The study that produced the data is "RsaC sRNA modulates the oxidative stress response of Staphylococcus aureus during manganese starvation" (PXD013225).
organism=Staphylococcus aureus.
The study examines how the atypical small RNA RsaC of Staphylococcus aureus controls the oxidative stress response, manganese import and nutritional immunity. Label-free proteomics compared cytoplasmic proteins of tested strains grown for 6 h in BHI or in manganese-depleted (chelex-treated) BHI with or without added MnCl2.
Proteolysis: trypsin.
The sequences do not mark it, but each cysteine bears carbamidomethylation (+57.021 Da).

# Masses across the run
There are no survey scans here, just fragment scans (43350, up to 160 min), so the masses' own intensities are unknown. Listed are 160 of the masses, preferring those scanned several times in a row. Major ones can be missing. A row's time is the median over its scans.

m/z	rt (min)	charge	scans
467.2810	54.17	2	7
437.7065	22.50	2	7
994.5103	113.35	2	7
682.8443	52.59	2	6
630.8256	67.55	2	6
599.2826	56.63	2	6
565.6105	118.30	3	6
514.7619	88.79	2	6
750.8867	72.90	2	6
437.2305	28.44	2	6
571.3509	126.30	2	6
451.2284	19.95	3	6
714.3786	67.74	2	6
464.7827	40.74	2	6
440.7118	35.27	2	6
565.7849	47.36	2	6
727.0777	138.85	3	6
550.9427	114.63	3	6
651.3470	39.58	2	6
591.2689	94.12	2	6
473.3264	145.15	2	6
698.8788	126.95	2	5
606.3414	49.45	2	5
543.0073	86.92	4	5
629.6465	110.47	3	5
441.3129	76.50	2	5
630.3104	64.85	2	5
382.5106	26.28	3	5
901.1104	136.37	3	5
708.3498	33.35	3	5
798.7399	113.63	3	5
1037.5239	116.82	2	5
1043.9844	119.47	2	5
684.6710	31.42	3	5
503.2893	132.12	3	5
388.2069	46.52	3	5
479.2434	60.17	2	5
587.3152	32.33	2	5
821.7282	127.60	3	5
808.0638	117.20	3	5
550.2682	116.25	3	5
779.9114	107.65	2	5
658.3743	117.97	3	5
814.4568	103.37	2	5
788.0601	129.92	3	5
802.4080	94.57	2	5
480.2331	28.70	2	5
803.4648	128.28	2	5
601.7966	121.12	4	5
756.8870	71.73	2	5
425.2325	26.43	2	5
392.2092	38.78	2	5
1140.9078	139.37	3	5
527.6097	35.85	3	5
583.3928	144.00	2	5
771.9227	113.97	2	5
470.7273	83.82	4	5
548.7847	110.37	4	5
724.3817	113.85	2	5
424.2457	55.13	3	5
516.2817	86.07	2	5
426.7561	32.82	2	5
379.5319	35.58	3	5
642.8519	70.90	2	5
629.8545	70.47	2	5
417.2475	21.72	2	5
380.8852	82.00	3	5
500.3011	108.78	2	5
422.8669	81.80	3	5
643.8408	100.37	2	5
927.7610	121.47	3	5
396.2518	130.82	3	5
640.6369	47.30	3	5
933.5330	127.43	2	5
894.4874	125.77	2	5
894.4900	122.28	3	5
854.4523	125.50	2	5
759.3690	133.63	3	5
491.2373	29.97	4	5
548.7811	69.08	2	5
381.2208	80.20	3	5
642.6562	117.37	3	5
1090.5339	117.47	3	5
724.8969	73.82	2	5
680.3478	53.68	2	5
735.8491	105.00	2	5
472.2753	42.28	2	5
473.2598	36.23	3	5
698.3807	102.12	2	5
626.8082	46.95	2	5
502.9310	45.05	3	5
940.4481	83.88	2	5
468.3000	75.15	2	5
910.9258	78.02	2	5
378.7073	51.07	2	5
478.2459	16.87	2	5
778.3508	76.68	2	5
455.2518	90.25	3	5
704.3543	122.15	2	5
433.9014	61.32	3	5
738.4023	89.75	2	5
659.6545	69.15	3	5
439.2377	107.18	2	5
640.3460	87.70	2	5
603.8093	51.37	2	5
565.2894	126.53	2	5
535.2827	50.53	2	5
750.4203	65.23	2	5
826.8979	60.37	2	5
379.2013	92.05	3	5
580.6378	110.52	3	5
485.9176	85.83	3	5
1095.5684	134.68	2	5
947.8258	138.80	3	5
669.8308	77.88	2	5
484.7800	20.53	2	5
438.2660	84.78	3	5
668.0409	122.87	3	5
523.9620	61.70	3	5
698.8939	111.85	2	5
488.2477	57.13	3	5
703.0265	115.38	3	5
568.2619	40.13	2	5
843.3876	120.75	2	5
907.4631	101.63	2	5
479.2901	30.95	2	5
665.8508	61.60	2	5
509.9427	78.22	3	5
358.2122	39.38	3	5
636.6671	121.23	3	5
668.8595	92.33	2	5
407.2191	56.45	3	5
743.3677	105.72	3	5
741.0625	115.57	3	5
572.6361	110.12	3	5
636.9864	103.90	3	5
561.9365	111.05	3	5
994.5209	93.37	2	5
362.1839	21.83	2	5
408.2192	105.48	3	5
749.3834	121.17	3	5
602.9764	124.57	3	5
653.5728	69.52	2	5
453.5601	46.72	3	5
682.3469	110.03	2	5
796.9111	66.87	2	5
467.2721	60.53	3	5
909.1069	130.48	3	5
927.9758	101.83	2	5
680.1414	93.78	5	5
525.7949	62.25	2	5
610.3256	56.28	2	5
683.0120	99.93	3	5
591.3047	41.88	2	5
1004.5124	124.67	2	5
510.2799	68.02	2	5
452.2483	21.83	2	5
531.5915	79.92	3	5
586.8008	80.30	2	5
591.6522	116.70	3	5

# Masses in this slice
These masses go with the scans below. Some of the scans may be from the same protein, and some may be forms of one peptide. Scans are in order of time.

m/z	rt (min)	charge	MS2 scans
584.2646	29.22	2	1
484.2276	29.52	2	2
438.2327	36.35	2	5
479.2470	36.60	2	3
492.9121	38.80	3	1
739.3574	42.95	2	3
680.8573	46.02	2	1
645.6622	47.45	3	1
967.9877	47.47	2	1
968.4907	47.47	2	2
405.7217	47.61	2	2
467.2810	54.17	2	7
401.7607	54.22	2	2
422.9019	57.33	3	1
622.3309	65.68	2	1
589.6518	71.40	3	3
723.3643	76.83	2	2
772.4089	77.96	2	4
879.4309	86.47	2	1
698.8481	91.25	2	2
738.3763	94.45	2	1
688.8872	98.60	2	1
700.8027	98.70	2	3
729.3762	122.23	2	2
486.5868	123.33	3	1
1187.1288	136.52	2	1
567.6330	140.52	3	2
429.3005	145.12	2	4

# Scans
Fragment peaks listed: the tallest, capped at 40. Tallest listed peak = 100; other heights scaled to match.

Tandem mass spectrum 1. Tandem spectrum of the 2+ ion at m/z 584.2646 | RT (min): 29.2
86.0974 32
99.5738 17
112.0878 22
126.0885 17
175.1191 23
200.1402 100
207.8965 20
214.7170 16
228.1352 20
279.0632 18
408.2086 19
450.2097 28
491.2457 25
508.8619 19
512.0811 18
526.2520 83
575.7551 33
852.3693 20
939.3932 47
Proposed sequence: NLSEDEASSSK at M+1
Probability: 85%
Peak labels: 200.1402 = a2, 939.3932 = y9, 86.0974 = immonium L/I, 852.3693 = y8, 228.1352 = b2, 408.2086 = y4

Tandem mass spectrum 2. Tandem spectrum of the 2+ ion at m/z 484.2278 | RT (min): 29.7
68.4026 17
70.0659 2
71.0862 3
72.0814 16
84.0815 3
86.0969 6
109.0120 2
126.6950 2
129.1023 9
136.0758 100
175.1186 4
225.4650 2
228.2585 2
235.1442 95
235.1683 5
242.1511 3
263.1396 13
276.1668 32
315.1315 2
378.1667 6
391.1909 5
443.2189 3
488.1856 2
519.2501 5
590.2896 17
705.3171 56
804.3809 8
Proposed sequence: YVDAQDTR
Probability: 99%
Peak labels: 136.0758 = immonium Y, 235.1442 = a2, 705.3171 = y6, 276.1668 = y2, 590.2896 = y5, 72.0814 = immonium V, 263.1396 = b2, 804.3809 = y7, 378.1667 = b3, 519.2501 = y4, 391.1909 = y3, 175.1186 = y1, 315.1315 = int(DAQ)

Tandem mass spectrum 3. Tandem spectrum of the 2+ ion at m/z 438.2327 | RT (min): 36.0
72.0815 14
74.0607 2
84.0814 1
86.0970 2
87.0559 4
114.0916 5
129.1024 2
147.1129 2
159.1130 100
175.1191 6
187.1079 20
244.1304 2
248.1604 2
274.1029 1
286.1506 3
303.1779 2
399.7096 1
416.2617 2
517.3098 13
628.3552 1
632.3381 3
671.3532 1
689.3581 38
Proposed sequence: SVGSVANNK
Probability: 90%
Peak labels: 159.1130 = a2, 689.3581 = y7, 187.1079 = b2, 72.0815 = immonium V, 87.0559 = immonium N, 632.3381 = y6, 129.1024 = y1-H2O, 244.1304 = b3, 147.1129 = y1, 671.3532 = y7-H2O, 84.0814 = immonium K-NH3

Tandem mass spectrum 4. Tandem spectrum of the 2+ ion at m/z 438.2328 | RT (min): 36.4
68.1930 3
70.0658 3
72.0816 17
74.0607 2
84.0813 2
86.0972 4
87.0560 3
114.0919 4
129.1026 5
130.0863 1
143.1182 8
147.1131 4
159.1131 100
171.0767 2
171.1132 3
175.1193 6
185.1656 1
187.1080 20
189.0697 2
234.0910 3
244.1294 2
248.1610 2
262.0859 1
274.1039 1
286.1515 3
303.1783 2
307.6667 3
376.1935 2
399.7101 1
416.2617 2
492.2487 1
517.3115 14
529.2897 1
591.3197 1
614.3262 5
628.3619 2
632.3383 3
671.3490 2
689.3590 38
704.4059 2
The same precursor as scan 3 and at about the same time. Shared peaks include that scan's b2, b3, y1, y6 and y7.
Proposed sequence: SVGSVANNK
Probability: 90%
Peak labels: 159.1131 = a2, 689.3590 = y7, 187.1080 = b2, 72.0816 = immonium V, 143.1182 = int(VA-CO), 614.3262 = y6-H2O, 129.1026 = y1-H2O, 147.1131 = y1, 87.0560 = immonium N, 171.1132 = int(VA), 307.6667 = y6-H2O²⁺, 632.3383 = y6, 84.0813 = immonium K-NH3, 244.1294 = b3, 671.3490 = y7-H2O, 130.0863 = y1-NH3

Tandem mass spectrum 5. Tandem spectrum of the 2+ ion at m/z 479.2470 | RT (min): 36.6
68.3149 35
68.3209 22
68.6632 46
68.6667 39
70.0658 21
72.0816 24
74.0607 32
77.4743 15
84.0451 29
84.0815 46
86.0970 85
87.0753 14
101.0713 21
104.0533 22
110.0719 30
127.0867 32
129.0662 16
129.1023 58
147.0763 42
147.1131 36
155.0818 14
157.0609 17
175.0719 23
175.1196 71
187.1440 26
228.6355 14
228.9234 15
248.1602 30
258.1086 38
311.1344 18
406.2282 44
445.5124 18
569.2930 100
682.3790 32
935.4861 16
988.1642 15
Proposed sequence: SSTIYSATK
Probability: 99%
Peak labels: 569.2930 = y5, 86.0970 = immonium L/I, 129.1023 = y1-H2O, 84.0815 = immonium K-NH3, 406.2282 = y4, 147.0763 = a2, 258.1086 = b3-H2O, 147.1131 = y1, 682.3790 = y6, 74.0607 = immonium T, 248.1602 = y2, 175.0719 = b2, 157.0609 = b2-H2O

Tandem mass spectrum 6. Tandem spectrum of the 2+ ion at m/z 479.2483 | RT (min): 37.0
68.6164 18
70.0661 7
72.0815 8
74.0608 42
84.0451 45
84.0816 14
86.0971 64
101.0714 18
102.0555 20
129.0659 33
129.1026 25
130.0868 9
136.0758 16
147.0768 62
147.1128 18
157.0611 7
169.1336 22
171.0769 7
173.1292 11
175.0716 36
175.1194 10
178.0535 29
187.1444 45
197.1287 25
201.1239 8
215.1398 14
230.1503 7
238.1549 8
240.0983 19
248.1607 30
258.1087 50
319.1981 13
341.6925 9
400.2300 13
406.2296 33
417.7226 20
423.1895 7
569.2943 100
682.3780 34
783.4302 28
Same precursor as scan 5 and at about the same time. The peaks in common include that scan's b2, y1, y2, y4, y5 and y6.
Proposed sequence: SSTIYSATK
Probability: 99%
Peak labels: 569.2943 = y5, 86.0971 = immonium L/I, 147.0768 = a2, 258.1087 = b3-H2O, 187.1444 = int(TI-CO), 74.0608 = immonium T, 175.0716 = b2, 682.3780 = y6, 406.2296 = y4, 248.1607 = y2, 783.4302 = y7, 197.1287 = int(TI-H2O), 129.1026 = y1-H2O, 147.1128 = y1, 136.0758 = immonium Y, 84.0816 = immonium K-NH3, 215.1398 = int(TI), 319.1981 = y3, 130.0868 = y1-NH3, 341.6925 = y6²⁺, 423.1895 = int(YSAT), 230.1503 = y2-H2O, 157.0611 = b2-H2O

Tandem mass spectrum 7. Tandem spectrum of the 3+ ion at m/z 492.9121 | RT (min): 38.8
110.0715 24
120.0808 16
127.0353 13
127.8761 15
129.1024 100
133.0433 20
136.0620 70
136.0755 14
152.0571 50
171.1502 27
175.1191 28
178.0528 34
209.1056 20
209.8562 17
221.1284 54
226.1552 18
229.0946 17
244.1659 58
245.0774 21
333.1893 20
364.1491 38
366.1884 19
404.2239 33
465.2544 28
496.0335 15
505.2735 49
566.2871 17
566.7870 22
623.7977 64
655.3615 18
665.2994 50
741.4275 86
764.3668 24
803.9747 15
Proposed sequence: VVNNTGQVCTAGTR
Probability: 90%
Peak labels: 665.2994 = y6, 505.2735 = y5, 404.2239 = y4, 175.1191 = y1, 171.1502 = a2, 764.3668 = y7, 333.1893 = y3, 133.0433 = immonium C(cam)

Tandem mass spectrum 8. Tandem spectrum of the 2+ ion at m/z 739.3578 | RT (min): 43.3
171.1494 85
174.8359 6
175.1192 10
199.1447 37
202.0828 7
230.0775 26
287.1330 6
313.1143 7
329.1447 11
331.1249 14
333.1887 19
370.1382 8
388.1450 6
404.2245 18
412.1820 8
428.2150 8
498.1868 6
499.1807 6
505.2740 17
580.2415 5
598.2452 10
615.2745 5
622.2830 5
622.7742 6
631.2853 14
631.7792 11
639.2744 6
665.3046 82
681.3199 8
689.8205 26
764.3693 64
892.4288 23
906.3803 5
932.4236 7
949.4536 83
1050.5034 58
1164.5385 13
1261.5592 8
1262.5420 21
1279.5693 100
Compared with scan 7, the neutral mass is about 0.99 Da heavier. Recurring here: that scan's y1, y3, y4, y5, y6 and y7.
Proposed sequence: VVN(deam)NTGQVCTAGTR
Probability: 95%
Peak labels: 1279.5693 = y12, 171.1494 = a2, 949.4536 = y9, 665.3046 = y6, 764.3693 = y7, 1050.5034 = y10, 199.1447 = b2, 230.0775 = int(N(deam)N), 689.8205 = y13²⁺, 892.4288 = y8, 1262.5420 = y12-NH3, 333.1887 = y3, 404.2245 = y4, 505.2740 = y5, 631.2853 = y12-H2O²⁺, 331.1249 = int(N(deam)NT), 1164.5385 = y11, 631.7792 = y12-NH3²⁺, 329.1447 = int(VN(deam)N), 175.1192 = y1, 1261.5592 = y12-H2O, 428.2150 = b4, 313.1143 = int(N(deam)NT-H2O), 202.0828 = int(N(deam)N-CO), 932.4236 = y9-NH3, 388.1450 = int(N(deam)NTG), 287.1330 = int(TGQ)

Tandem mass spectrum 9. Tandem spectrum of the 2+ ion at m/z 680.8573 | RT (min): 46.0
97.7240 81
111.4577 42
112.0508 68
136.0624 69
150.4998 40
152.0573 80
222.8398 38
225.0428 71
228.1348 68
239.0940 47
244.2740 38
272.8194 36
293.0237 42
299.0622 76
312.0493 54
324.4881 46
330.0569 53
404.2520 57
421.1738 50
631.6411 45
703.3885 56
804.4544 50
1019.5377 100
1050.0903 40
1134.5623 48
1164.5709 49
Proposed sequence: INNGGTTVAEGTVK
Probability: 90%
Peak labels: 1019.5377 = y11, 228.1348 = b2, 404.2520 = y4, 804.4544 = y8

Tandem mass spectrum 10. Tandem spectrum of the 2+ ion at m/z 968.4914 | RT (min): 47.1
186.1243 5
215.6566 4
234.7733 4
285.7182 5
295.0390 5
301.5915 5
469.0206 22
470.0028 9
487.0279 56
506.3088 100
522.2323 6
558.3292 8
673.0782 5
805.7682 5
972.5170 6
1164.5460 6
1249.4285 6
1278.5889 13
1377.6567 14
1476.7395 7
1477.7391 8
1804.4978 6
Proposed sequence: ATTGKVVNNTGQVCTAGTR at M+1
Probability: 60%
Peak labels: 1377.6567 = y13, 1278.5889 = y12, 558.3292 = b6, 1477.7391 = y14 13C, 1476.7395 = y14, 1164.5460 = y11

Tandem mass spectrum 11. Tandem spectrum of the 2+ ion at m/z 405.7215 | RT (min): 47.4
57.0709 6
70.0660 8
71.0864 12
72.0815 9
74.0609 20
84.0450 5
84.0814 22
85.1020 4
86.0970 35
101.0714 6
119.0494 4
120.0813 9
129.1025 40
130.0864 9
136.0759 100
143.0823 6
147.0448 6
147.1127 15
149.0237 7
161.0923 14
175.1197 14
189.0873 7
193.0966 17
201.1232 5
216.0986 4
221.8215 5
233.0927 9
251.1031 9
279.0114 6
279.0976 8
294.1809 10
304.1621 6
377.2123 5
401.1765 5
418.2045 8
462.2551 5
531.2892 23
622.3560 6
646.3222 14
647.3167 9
Proposed sequence: TSSQLFK
Probability: 30%
Peak labels: 129.1025 = y1-H2O, 86.0970 = immonium L/I, 84.0814 = immonium K-NH3, 74.0609 = a1, 147.1127 = y1, 646.3222 = b6-H2O, 161.0923 = a2, 294.1809 = y2, 130.0864 = y1-NH3, 120.0813 = immonium F, 189.0873 = b2, 622.3560 = y5, 101.0714 = immonium Q, 84.0450 = immonium Q-NH3

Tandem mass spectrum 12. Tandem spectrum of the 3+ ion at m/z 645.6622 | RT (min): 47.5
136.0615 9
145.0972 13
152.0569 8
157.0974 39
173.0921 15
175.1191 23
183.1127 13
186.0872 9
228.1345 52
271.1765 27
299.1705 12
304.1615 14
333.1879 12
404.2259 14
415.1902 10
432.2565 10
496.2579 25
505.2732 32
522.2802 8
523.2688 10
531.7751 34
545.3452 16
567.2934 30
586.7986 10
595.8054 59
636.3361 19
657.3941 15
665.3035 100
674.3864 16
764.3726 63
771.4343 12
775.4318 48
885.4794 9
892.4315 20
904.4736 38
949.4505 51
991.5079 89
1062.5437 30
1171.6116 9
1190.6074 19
Relative to scan 7, this peptide measures about 458.25 Da heavier. Shared peaks include that scan's y1, y3, y4, y5, y6 and y7.
Proposed sequence: ATTGKVVNNTGQVCTAGTR
Probability: 99%
Peak labels: 665.3035 = y6, 764.3726 = y7, 949.4505 = y9, 505.2732 = y5, 175.1191 = y1, 892.4315 = y8, 173.0921 = b2, 657.3941 = b7, 404.2259 = y4, 145.0972 = a2, 333.1879 = y3, 771.4343 = b8, 885.4794 = b9, 1171.6116 = b12, 522.2802 = b11²⁺

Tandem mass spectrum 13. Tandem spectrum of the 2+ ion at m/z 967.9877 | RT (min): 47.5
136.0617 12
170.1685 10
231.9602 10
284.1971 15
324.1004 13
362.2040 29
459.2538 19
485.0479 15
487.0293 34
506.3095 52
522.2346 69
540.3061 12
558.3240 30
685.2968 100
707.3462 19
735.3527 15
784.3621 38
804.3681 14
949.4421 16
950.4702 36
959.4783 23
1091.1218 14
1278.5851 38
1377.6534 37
Proposed sequence: ATTGKVVNNTGQVCTAGTR
Probability: 60%
Peak labels: 1278.5851 = y12, 1377.6534 = y13, 558.3240 = b6, 959.4783 = p-NH3²⁺, 707.3462 = b14-NH3²⁺, 459.2538 = b5, 949.4421 = y9

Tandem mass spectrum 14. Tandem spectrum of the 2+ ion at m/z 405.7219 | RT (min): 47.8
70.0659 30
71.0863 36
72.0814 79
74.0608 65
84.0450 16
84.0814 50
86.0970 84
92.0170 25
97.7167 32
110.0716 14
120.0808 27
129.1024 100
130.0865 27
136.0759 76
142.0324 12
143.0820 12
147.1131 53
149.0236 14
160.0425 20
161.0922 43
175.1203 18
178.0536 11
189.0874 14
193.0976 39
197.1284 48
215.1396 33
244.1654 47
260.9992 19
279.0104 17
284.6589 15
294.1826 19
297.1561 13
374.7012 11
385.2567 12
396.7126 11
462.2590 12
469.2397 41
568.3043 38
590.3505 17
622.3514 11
Proposed sequence: TSSQLFK
Probability: 25%
Peak labels: 129.1024 = y1-H2O, 86.0970 = immonium L/I, 74.0608 = a1, 147.1131 = y1, 84.0814 = immonium K-NH3, 161.0922 = a2, 130.0865 = y1-NH3, 120.0808 = immonium F, 294.1826 = y2, 84.0450 = immonium Q-NH3, 189.0874 = b2, 396.7126 = p-H2O²⁺, 622.3514 = y5

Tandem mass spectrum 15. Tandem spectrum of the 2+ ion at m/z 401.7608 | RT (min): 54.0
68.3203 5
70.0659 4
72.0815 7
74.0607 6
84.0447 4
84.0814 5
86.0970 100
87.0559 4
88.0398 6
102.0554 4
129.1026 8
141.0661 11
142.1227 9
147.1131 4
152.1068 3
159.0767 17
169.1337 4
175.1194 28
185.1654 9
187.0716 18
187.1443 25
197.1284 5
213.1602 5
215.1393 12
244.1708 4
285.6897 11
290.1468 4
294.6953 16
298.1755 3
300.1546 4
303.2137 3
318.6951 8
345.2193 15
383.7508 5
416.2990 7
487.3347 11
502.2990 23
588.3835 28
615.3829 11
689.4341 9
Proposed sequence: LTTAIKR
Probability: 99%
Peak labels: 86.0970 = immonium L/I, 588.3835 = y5, 175.1194 = y1, 187.1443 = a2, 294.6953 = y5²⁺, 345.2193 = y6²⁺, 215.1393 = b2, 487.3347 = y4, 285.6897 = y5-H2O²⁺, 689.4341 = y6, 416.2990 = y3, 74.0607 = immonium T, 197.1284 = b2-H2O, 84.0814 = immonium K-NH3, 244.1708 = y4²⁺, 303.2137 = y2, 298.1755 = b3-H2O

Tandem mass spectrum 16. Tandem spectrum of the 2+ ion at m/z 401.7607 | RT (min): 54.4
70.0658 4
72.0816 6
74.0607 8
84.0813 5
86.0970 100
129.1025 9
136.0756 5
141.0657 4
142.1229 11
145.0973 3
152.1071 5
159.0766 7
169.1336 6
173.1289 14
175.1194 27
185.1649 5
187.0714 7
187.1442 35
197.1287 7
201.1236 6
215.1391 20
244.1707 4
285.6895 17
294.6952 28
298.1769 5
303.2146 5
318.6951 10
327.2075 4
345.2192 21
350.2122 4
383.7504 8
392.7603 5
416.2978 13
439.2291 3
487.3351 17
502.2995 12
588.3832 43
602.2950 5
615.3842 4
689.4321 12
Same precursor as scan 15 and at about the same time. The peaks in common include scan 15's y2, y3, y4, y4²⁺, y5, y5²⁺, y6 and y6²⁺.
Proposed sequence: LTTAIKR
Probability: 99%
Peak labels: 86.0970 = immonium L/I, 588.3832 = y5, 187.1442 = a2, 294.6952 = y5²⁺, 175.1194 = y1, 345.2192 = y6²⁺, 215.1391 = b2, 487.3351 = y4, 285.6895 = y5-H2O²⁺, 416.2978 = y3, 689.4321 = y6, 74.0607 = immonium T, 197.1287 = b2-H2O, 84.0813 = immonium K-NH3, 303.2146 = y2, 392.7603 = p-H2O²⁺, 298.1769 = b3-H2O, 244.1707 = y4²⁺

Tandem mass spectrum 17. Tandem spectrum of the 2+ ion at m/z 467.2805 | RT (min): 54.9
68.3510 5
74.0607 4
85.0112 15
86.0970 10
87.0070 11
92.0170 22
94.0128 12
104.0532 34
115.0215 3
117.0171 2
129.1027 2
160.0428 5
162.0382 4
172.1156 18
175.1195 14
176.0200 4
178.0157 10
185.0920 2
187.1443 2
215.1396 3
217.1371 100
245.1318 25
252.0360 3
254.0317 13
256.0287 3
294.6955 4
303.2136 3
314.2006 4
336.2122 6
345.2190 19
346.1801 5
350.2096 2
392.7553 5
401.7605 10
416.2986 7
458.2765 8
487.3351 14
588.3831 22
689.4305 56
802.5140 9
Against scan 15, the neutral mass is about 131.04 Da heavier. Recurring here: scan 15's y1, y2, y3, y4, y5, y5²⁺, y6 and y6²⁺. Moved by the same mass: that scan's b2 to 346.1801 (b3 here).
Proposed sequence: MLTTAIKR
Probability: 99%
Peak labels: 217.1371 = a2, 689.4305 = y6, 104.0532 = immonium M, 245.1318 = b2, 588.3831 = y5, 345.2190 = y6²⁺, 487.3351 = y4, 175.1195 = y1, 86.0970 = immonium L/I, 401.7605 = y7²⁺, 802.5140 = y7, 458.2765 = p-H2O²⁺, 416.2986 = y3, 336.2122 = y6-H2O²⁺, 392.7553 = y7-H2O²⁺, 346.1801 = b3, 294.6955 = y5²⁺, 74.0607 = immonium T, 303.2136 = y2, 215.1396 = int(LT), 187.1443 = int(LT-CO)

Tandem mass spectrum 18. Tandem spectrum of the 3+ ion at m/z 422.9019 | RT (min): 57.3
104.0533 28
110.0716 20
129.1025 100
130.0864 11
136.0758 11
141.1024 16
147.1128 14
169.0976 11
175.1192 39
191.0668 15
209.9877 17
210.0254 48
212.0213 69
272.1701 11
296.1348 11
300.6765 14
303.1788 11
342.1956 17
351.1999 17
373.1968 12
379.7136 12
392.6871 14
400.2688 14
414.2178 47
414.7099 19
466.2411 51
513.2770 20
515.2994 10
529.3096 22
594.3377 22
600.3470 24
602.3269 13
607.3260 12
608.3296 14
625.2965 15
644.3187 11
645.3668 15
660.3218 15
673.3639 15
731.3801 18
Proposed sequence: RVTGTSAKYQR
Probability: 99%
Peak labels: 466.2411 = y3, 175.1192 = y1, 594.3377 = y4, 645.3668 = a7, 673.3639 = b7, 602.3269 = b6, 136.0758 = immonium Y, 303.1788 = y2, 515.2994 = b5
Probably co-isolated: GTHSELMASHAK, charge 3, m/z 423.54; its peaks: 147.1128 = y1, 296.1348 = b3, 513.2770 = y5, 625.2965 = b6, 644.3187 = y6

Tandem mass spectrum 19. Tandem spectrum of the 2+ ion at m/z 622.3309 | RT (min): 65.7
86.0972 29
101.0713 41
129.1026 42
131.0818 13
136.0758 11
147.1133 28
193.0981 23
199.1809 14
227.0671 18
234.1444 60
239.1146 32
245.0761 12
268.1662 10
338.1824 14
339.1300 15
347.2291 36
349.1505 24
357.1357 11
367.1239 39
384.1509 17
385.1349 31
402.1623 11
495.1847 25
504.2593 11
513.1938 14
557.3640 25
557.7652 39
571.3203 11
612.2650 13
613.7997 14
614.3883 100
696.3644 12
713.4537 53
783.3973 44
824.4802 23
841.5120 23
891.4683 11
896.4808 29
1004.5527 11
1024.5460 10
Proposed sequence: EDGTQVGPIISK
Probability: 99%
Peak labels: 614.3883 = y6, 234.1444 = y2, 713.4537 = y7, 129.1026 = y1-H2O, 101.0713 = immonium Q, 347.2291 = y3, 385.1349 = b4-H2O, 86.0972 = immonium L/I, 147.1133 = y1, 557.3640 = y5, 824.4802 = y8-NH3, 841.5120 = y8, 227.0671 = b2-H2O, 513.1938 = b5-H2O, 612.2650 = b6-H2O, 245.0761 = b2, 402.1623 = int(DGTQ), 268.1662 = int(GPI)

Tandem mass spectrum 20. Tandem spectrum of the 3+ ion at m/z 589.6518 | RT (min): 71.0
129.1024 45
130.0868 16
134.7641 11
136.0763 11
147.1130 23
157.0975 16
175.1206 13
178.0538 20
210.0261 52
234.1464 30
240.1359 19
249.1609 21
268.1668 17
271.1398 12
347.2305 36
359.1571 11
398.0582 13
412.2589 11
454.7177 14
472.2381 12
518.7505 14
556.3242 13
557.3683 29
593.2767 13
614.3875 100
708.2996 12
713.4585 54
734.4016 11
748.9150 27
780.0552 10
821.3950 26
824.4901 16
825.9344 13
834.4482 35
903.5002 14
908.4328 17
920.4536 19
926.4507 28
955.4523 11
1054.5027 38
Relative to scan 19, this peptide measures about 523.29 Da heavier. Shared peaks include that scan's y1, y2, y3, y5, y6 and y7.
Proposed sequence: VGNPREDGTQVGPIISK
Probability: 99%
Peak labels: 614.3875 = y6, 713.4585 = y7, 129.1024 = a2, 1054.5027 = b10, 347.2305 = y3, 834.4482 = y16²⁺, 234.1464 = y2, 557.3683 = y5, 926.4507 = b9, 748.9150 = y14²⁺, 147.1130 = y1, 908.4328 = b9-H2O, 268.1668 = int(GPI), 824.4901 = y8-NH3, 157.0975 = b2, 130.0868 = y1-NH3, 518.7505 = b10-H2O²⁺, 454.7177 = b9-H2O²⁺, 825.9344 = y16-NH3²⁺, 271.1398 = b3, 412.2589 = y8-H2O²⁺

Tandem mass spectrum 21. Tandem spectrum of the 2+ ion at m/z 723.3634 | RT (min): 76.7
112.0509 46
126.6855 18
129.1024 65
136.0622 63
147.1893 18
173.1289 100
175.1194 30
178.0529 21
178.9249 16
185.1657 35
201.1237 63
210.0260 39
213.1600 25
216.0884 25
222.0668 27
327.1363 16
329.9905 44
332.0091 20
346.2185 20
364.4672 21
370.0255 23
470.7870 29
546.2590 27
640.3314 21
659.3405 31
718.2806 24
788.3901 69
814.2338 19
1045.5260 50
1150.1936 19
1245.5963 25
Proposed sequence: SIEAGTVEINEAGR
Probability: 90%
Peak labels: 173.1289 = a2, 788.3901 = y7, 201.1237 = b2, 1045.5260 = y10, 659.3405 = y6, 175.1194 = y1, 546.2590 = y5, 1245.5963 = y12, 640.3314 = b7-H2O

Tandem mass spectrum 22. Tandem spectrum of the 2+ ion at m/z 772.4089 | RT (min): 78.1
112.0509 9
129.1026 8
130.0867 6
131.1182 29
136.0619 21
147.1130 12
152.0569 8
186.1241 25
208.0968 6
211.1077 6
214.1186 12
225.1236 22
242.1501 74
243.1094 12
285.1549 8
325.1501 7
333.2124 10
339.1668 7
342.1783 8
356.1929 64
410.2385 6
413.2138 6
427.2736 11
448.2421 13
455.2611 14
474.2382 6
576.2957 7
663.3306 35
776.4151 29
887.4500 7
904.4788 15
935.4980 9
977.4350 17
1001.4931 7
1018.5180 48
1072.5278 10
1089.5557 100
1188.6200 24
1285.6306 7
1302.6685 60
Proposed sequence: LQNVANQLSQDSVK
Probability: 99%
Peak labels: 1089.5557 = y10, 242.1501 = b2, 356.1929 = b3, 1302.6685 = y12, 1018.5180 = y9, 663.3306 = y6, 776.4151 = y7, 186.1241 = int(NV-CO), 1188.6200 = y11, 225.1236 = b2-NH3, 904.4788 = y8, 455.2611 = b4, 448.2421 = y4, 243.1094 = int(QN), 147.1130 = y1, 214.1186 = int(NV), 333.2124 = y3, 1072.5278 = y10-NH3, 342.1783 = int(QNV), 129.1026 = y1-H2O, 285.1549 = int(NVA), 1285.6306 = y12-NH3, 576.2957 = y5, 887.4500 = y8-NH3, 1001.4931 = y9-NH3, 339.1668 = b3-NH3, 130.0867 = y1-NH3, 413.2138 = int(QNVA)

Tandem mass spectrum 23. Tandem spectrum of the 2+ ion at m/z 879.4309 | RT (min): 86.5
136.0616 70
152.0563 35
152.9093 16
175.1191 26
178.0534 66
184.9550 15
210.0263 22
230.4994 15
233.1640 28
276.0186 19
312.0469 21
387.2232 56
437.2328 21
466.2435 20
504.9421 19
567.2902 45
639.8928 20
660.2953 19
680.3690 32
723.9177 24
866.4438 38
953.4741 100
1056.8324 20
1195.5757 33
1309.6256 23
Proposed sequence: LFSTNNQSGELTYQR
Probability: 99%
Peak labels: 953.4741 = y8, 567.2902 = y4, 866.4438 = y7, 1195.5757 = y10, 680.3690 = y5, 233.1640 = a2, 175.1191 = y1, 1309.6256 = y11, 466.2435 = y3, 660.2953 = b6-NH3

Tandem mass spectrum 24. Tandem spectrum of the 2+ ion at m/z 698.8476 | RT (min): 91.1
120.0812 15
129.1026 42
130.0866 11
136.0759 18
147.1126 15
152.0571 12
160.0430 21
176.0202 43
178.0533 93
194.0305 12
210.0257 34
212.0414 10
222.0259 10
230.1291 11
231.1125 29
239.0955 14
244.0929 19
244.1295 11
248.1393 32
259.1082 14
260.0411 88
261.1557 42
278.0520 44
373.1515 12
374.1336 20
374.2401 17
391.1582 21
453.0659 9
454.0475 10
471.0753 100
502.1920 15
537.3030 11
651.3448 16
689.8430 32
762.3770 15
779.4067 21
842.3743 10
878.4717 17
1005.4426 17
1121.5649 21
Proposed sequence: QFDQVQNYINK
Probability: 99%
Peak labels: 261.1557 = y2, 129.1026 = y1-H2O, 689.8430 = p-H2O²⁺, 248.1393 = a2, 1121.5649 = y9, 391.1582 = b3, 779.4067 = y6, 374.1336 = b3-NH3, 244.0929 = int(DQ), 136.0759 = immonium Y, 878.4717 = y7, 374.2401 = y3, 1005.4426 = b8-H2O, 651.3448 = y5, 147.1126 = y1, 120.0812 = immonium F, 502.1920 = b4-NH3, 762.3770 = y6-NH3, 259.1082 = b2-NH3, 373.1515 = b3-H2O, 130.0866 = y1-NH3, 537.3030 = y4, 244.1295 = y2-NH3, 842.3743 = b7-H2O

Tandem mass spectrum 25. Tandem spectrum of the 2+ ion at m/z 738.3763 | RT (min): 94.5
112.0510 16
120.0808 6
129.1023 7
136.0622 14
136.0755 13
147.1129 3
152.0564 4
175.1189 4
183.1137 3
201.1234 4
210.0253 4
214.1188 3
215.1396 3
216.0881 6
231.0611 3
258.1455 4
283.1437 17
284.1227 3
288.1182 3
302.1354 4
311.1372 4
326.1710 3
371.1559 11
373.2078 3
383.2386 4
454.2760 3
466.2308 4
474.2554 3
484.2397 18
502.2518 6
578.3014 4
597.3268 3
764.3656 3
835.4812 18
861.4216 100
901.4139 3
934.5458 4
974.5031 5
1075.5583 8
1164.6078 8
Proposed sequence: ISAETIPGEGFAGAR
Probability: 99%
Peak labels: 861.4216 = y9, 484.2397 = b5-H2O, 1075.5583 = y11, 120.0808 = immonium F, 502.2518 = b5, 974.5031 = y10, 302.1354 = int(AET), 201.1234 = b2, 175.1189 = y1, 578.3014 = y6, 183.1137 = b2-H2O, 597.3268 = b6-H2O, 474.2554 = a5, 288.1182 = int(SAE), 284.1227 = int(PGE), 764.3656 = y8, 215.1396 = int(TI)

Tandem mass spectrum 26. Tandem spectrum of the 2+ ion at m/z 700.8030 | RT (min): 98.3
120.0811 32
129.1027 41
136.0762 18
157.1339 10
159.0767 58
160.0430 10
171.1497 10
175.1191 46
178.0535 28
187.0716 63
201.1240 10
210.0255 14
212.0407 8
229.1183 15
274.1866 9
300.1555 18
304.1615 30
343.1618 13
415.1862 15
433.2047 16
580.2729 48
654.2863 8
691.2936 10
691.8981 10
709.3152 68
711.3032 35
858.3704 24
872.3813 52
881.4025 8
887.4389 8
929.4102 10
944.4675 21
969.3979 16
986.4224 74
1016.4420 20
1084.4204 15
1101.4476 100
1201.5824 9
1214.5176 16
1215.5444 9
Proposed sequence: DALDNYEFEER
Probability: 99%
Peak labels: 1101.4476 = y8, 986.4224 = y7, 709.3152 = y5, 187.0716 = b2, 159.0767 = a2, 872.3813 = y6, 580.2729 = y4, 175.1191 = y1, 120.0811 = immonium F, 304.1615 = y2, 300.1555 = b3, 136.0762 = immonium Y, 433.2047 = y3, 969.3979 = y7-NH3, 415.1862 = b4, 229.1183 = int(LD), 1084.4204 = y8-NH3, 343.1618 = int(LDN), 201.1240 = int(LD-CO)
Probably co-isolated: QGYNVHQASVSAFGSNYDR, charge 3, m/z 700.65; its peaks: 654.2863 = y5, 711.3032 = y6, 858.3704 = y7, 929.4102 = y8, 1016.4420 = y9

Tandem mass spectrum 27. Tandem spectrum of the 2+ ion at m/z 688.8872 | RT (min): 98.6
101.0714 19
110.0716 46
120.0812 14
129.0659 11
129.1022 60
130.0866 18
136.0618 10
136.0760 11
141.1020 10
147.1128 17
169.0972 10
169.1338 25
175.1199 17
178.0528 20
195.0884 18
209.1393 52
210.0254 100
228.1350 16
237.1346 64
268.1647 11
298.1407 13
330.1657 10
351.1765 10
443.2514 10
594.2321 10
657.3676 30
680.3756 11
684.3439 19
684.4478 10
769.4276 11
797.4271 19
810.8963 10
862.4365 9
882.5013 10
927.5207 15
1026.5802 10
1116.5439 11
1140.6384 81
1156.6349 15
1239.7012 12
Proposed sequence: HVNVNEITVRPV
Probability: 90%
Peak labels: 1140.6384 = y10, 237.1346 = b2, 209.1393 = a2, 110.0716 = immonium H, 927.5207 = y8, 1239.7012 = y11, 680.3756 = p-NH3²⁺, 1026.5802 = y9, 351.1765 = b3, 684.4478 = y6, 443.2514 = int(EITV)

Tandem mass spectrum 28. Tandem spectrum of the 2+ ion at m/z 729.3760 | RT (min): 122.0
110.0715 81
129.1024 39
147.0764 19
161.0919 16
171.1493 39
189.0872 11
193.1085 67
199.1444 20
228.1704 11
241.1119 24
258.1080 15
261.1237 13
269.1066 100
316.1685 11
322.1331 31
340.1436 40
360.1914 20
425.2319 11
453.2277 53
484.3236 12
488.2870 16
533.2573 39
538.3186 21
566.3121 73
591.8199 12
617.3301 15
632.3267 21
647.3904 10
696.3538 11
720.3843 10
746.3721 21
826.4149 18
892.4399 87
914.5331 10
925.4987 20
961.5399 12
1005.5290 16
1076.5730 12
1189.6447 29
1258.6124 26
Proposed sequence: HMALLPYVKEEQ
Probability: 99%
Peak labels: 269.1066 = b2, 892.4399 = y7, 110.0715 = immonium H, 566.3121 = b5, 453.2277 = b4, 340.1436 = b3, 533.2573 = y4, 322.1331 = b3-H2O, 1189.6447 = y10, 241.1119 = a2, 538.3186 = a5, 632.3267 = y5, 746.3721 = int(PYVKEE), 360.1914 = int(PYV), 925.4987 = b8, 147.0764 = y1, 1005.5290 = y8, 488.2870 = int(PYVK), 617.3301 = int(PYVKE), 258.1080 = y2-H2O, 261.1237 = int(PY), 591.8199 = b10²⁺, 316.1685 = int(MAL), 228.1704 = int(VK), 425.2319 = a4

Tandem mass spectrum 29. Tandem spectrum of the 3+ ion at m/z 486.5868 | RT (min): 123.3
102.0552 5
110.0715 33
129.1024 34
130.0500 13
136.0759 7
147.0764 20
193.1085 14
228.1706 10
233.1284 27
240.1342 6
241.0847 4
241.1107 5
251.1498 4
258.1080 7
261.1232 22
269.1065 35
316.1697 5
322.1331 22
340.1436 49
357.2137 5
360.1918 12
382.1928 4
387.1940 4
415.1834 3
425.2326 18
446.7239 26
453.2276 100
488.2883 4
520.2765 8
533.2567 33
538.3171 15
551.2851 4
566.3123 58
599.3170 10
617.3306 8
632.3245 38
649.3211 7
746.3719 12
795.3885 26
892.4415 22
The same neutral mass as scan 28, in a different charge state. The peaks in common include that scan's b2, b3, b4, b5, y1, y4, y5 and y7.
Proposed sequence: HMALLPYVKEEQ
Probability: 99%
Peak labels: 453.2276 = b4, 566.3123 = b5, 340.1436 = b3, 632.3245 = y5, 269.1065 = b2, 110.0715 = immonium H, 533.2567 = y4, 233.1284 = int(PY-CO), 446.7239 = y7²⁺, 795.3885 = y6, 892.4415 = y7, 322.1331 = b3-H2O, 261.1232 = int(PY), 147.0764 = y1, 425.2326 = a4, 538.3171 = a5, 130.0500 = y1-NH3, 746.3719 = int(PYVKEE), 360.1918 = int(PYV), 228.1706 = int(VK), 520.2765 = int(YVKE), 617.3306 = int(PYVKE), 136.0759 = immonium Y, 258.1080 = y2-H2O, 357.2137 = int(VKE), 241.1107 = a2, 316.1697 = int(MAL), 102.0552 = immonium E, 488.2883 = int(PYVK)

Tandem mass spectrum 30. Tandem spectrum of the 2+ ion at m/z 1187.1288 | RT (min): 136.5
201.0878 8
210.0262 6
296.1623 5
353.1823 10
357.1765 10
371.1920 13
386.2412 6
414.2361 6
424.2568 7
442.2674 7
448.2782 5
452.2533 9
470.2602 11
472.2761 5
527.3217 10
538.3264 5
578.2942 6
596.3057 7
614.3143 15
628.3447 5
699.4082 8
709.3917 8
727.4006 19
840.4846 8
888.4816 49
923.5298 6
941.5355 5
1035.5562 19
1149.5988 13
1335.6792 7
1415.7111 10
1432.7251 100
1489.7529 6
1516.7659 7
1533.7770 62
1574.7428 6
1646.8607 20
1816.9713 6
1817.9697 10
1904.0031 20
Proposed sequence: EAIGVSGLITPWNFPTNQTSLK
Probability: 99%
Peak labels: 1432.7251 = y12, 1533.7770 = y13, 888.4816 = y8, 1646.8607 = y14, 1904.0031 = y17, 727.4006 = b8, 1035.5562 = y9, 614.3143 = b7, 1149.5988 = y10, 371.1920 = b4, 470.2602 = b5, 353.1823 = b4-H2O, 1817.9697 = y16 13C, 1415.7111 = y12-NH3, 452.2533 = b5-H2O, 201.0878 = b2, 699.4082 = a8, 840.4846 = b9, 709.3917 = b8-H2O, 1335.6792 = y11, 1516.7659 = y13-NH3, 596.3057 = b7-H2O, 442.2674 = a5, 923.5298 = b10-H2O, 1816.9713 = y16, 296.1623 = b3-H2O, 941.5355 = b10, 448.2782 = y4

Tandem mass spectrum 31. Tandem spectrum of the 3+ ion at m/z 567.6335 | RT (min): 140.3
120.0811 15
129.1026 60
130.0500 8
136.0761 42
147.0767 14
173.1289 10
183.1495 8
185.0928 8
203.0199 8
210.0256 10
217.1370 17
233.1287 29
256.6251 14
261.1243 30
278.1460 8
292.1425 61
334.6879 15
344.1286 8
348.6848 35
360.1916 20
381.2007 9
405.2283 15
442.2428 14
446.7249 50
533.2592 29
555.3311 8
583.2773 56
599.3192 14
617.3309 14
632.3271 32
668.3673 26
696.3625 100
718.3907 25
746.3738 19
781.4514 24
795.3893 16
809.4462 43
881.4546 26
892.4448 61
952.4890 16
Compared with scan 29, this peptide measures about 243.14 Da heavier. Recurring here: that scan's y1, y4, y5, y6, y7 and y7²⁺. Moved by the same mass: that scan's b3 to 583.2773 (b5 here), b4 to 696.3625 (b6 here), b5 to 809.4462 (b7 here).
Proposed sequence: SRHMALLPYVKEEQ
Probability: 99%
Peak labels: 696.3625 = b6, 892.4448 = y7, 292.1425 = b5²⁺, 583.2773 = b5, 446.7249 = y7²⁺, 809.4462 = b7, 136.0761 = immonium Y, 348.6848 = b6²⁺, 632.3271 = y5, 261.1243 = int(PY), 233.1287 = int(PY-CO), 533.2592 = y4, 668.3673 = a6, 781.4514 = a7, 360.1916 = int(PYV), 746.3738 = int(PYVKEE), 795.3893 = y6, 405.2283 = b7²⁺, 256.6251 = b4²⁺, 147.0767 = y1, 617.3309 = int(PYVKE), 381.2007 = b3, 130.0500 = y1-NH3

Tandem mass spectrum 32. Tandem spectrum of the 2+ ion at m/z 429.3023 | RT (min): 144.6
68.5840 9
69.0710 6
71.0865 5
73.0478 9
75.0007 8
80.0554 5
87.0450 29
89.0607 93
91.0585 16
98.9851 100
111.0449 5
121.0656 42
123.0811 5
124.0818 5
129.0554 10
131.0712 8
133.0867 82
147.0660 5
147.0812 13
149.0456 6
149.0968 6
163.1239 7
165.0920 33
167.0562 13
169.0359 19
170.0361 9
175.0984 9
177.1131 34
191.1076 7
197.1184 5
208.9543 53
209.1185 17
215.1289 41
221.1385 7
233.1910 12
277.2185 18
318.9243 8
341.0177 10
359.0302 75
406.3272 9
Proposed sequence: not identified

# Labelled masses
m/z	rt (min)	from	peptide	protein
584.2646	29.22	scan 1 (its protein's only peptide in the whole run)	NLSEDEASSSK at M+1	yycH (rests on one peptide)
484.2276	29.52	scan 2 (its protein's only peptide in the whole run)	YVDAQDTR	MarR family regulatory protein (A0A0D1HFQ5) (rests on one peptide)
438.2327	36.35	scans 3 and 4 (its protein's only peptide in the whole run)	SVGSVANNK	fmtB (rests on one peptide)
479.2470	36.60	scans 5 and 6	SSTIYSATK	Oxidoreductase (A0A0D6GXF6)
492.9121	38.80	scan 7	VVNNTGQVCTAGTR	SAV2122
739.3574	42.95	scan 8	VVN(deam)NTGQVCTAGTR	SAV2122
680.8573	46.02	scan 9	INNGGTTVAEGTVK	kefA
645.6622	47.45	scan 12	ATTGKVVNNTGQVCTAGTR	SAV2122
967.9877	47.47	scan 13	ATTGKVVNNTGQVCTAGTR (uncertain)	SAV2122, if the peptide is right
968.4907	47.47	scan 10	ATTGKVVNNTGQVCTAGTR at M+1 (uncertain)	SAV2122, if the peptide is right
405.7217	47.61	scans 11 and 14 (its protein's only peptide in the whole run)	TSSQLFK (only a guess)	Uncharacterized protein (A0A8S1IA76), if the peptide is right (rests on one peptide)
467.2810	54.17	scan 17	MLTTAIKR	rpsR
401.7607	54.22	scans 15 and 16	LTTAIKR	rpsR
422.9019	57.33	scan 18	RVTGTSAKYQR	rpsR
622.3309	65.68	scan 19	EDGTQVGPIISK	SAV2122
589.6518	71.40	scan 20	VGNPREDGTQVGPIISK	SAV2122
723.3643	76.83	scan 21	SIEAGTVEINEAGR	SAV2122
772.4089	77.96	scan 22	LQNVANQLSQDSVK	Oxidoreductase (A0A0D6GXF6)
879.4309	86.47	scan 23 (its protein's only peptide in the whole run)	LFSTNNQSGELTYQR	yycH (rests on one peptide)
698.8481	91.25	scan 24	QFDQVQNYINK	SAV2122
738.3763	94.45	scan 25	ISAETIPGEGFAGAR	kefA
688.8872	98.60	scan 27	HVNVNEITVRPV	Oxidoreductase (A0A0D6GXF6)
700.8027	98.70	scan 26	DALDNYEFEER	SAV2122
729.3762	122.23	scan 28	HMALLPYVKEEQ	rpsR
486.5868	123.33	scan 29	HMALLPYVKEEQ	rpsR
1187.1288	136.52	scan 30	EAIGVSGLITPWNFPTNQTSLK	SAV2122
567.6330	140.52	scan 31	SRHMALLPYVKEEQ	rpsR
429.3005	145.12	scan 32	unassigned	-

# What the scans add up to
- Scans 1 and 23: 2 peptides of YycH protein (yycH, Q9RDT2). These scans cover residues 301-311 and 336-350 of its 465 residues.
- Scans 5, 6, 22 and 27: 3 peptides of Oxidoreductase (ACR79_08810, A0A0D6GXF6). These scans cover residues 43-56, 149-157 and 220-231 of its 231 residues.
- Scans 7, 8, 12, 19, 20, 21, 24, 26 and 30: 8 peptides of Putative aldehyde dehydrogenase (SAV2122, Q99SD6). These scans cover residues 116-126, 135-156, 266-284, 308-324, 326-336 and 425-438 of its 475 residues. Scans 10 and 13 may belong here too.
- Scans 9 and 25: 2 peptides of Mechanosensitive ion channel (kefA, X5DXG8). These scans cover residues 143-156 and 247-261 of its 293 residues.
- Scans 15, 16, 17, 18, 28, 29 and 31: 5 peptides of Small ribosomal subunit protein bS18 (rpsR, P66467). These scans cover residues 48-80 of its 80 residues.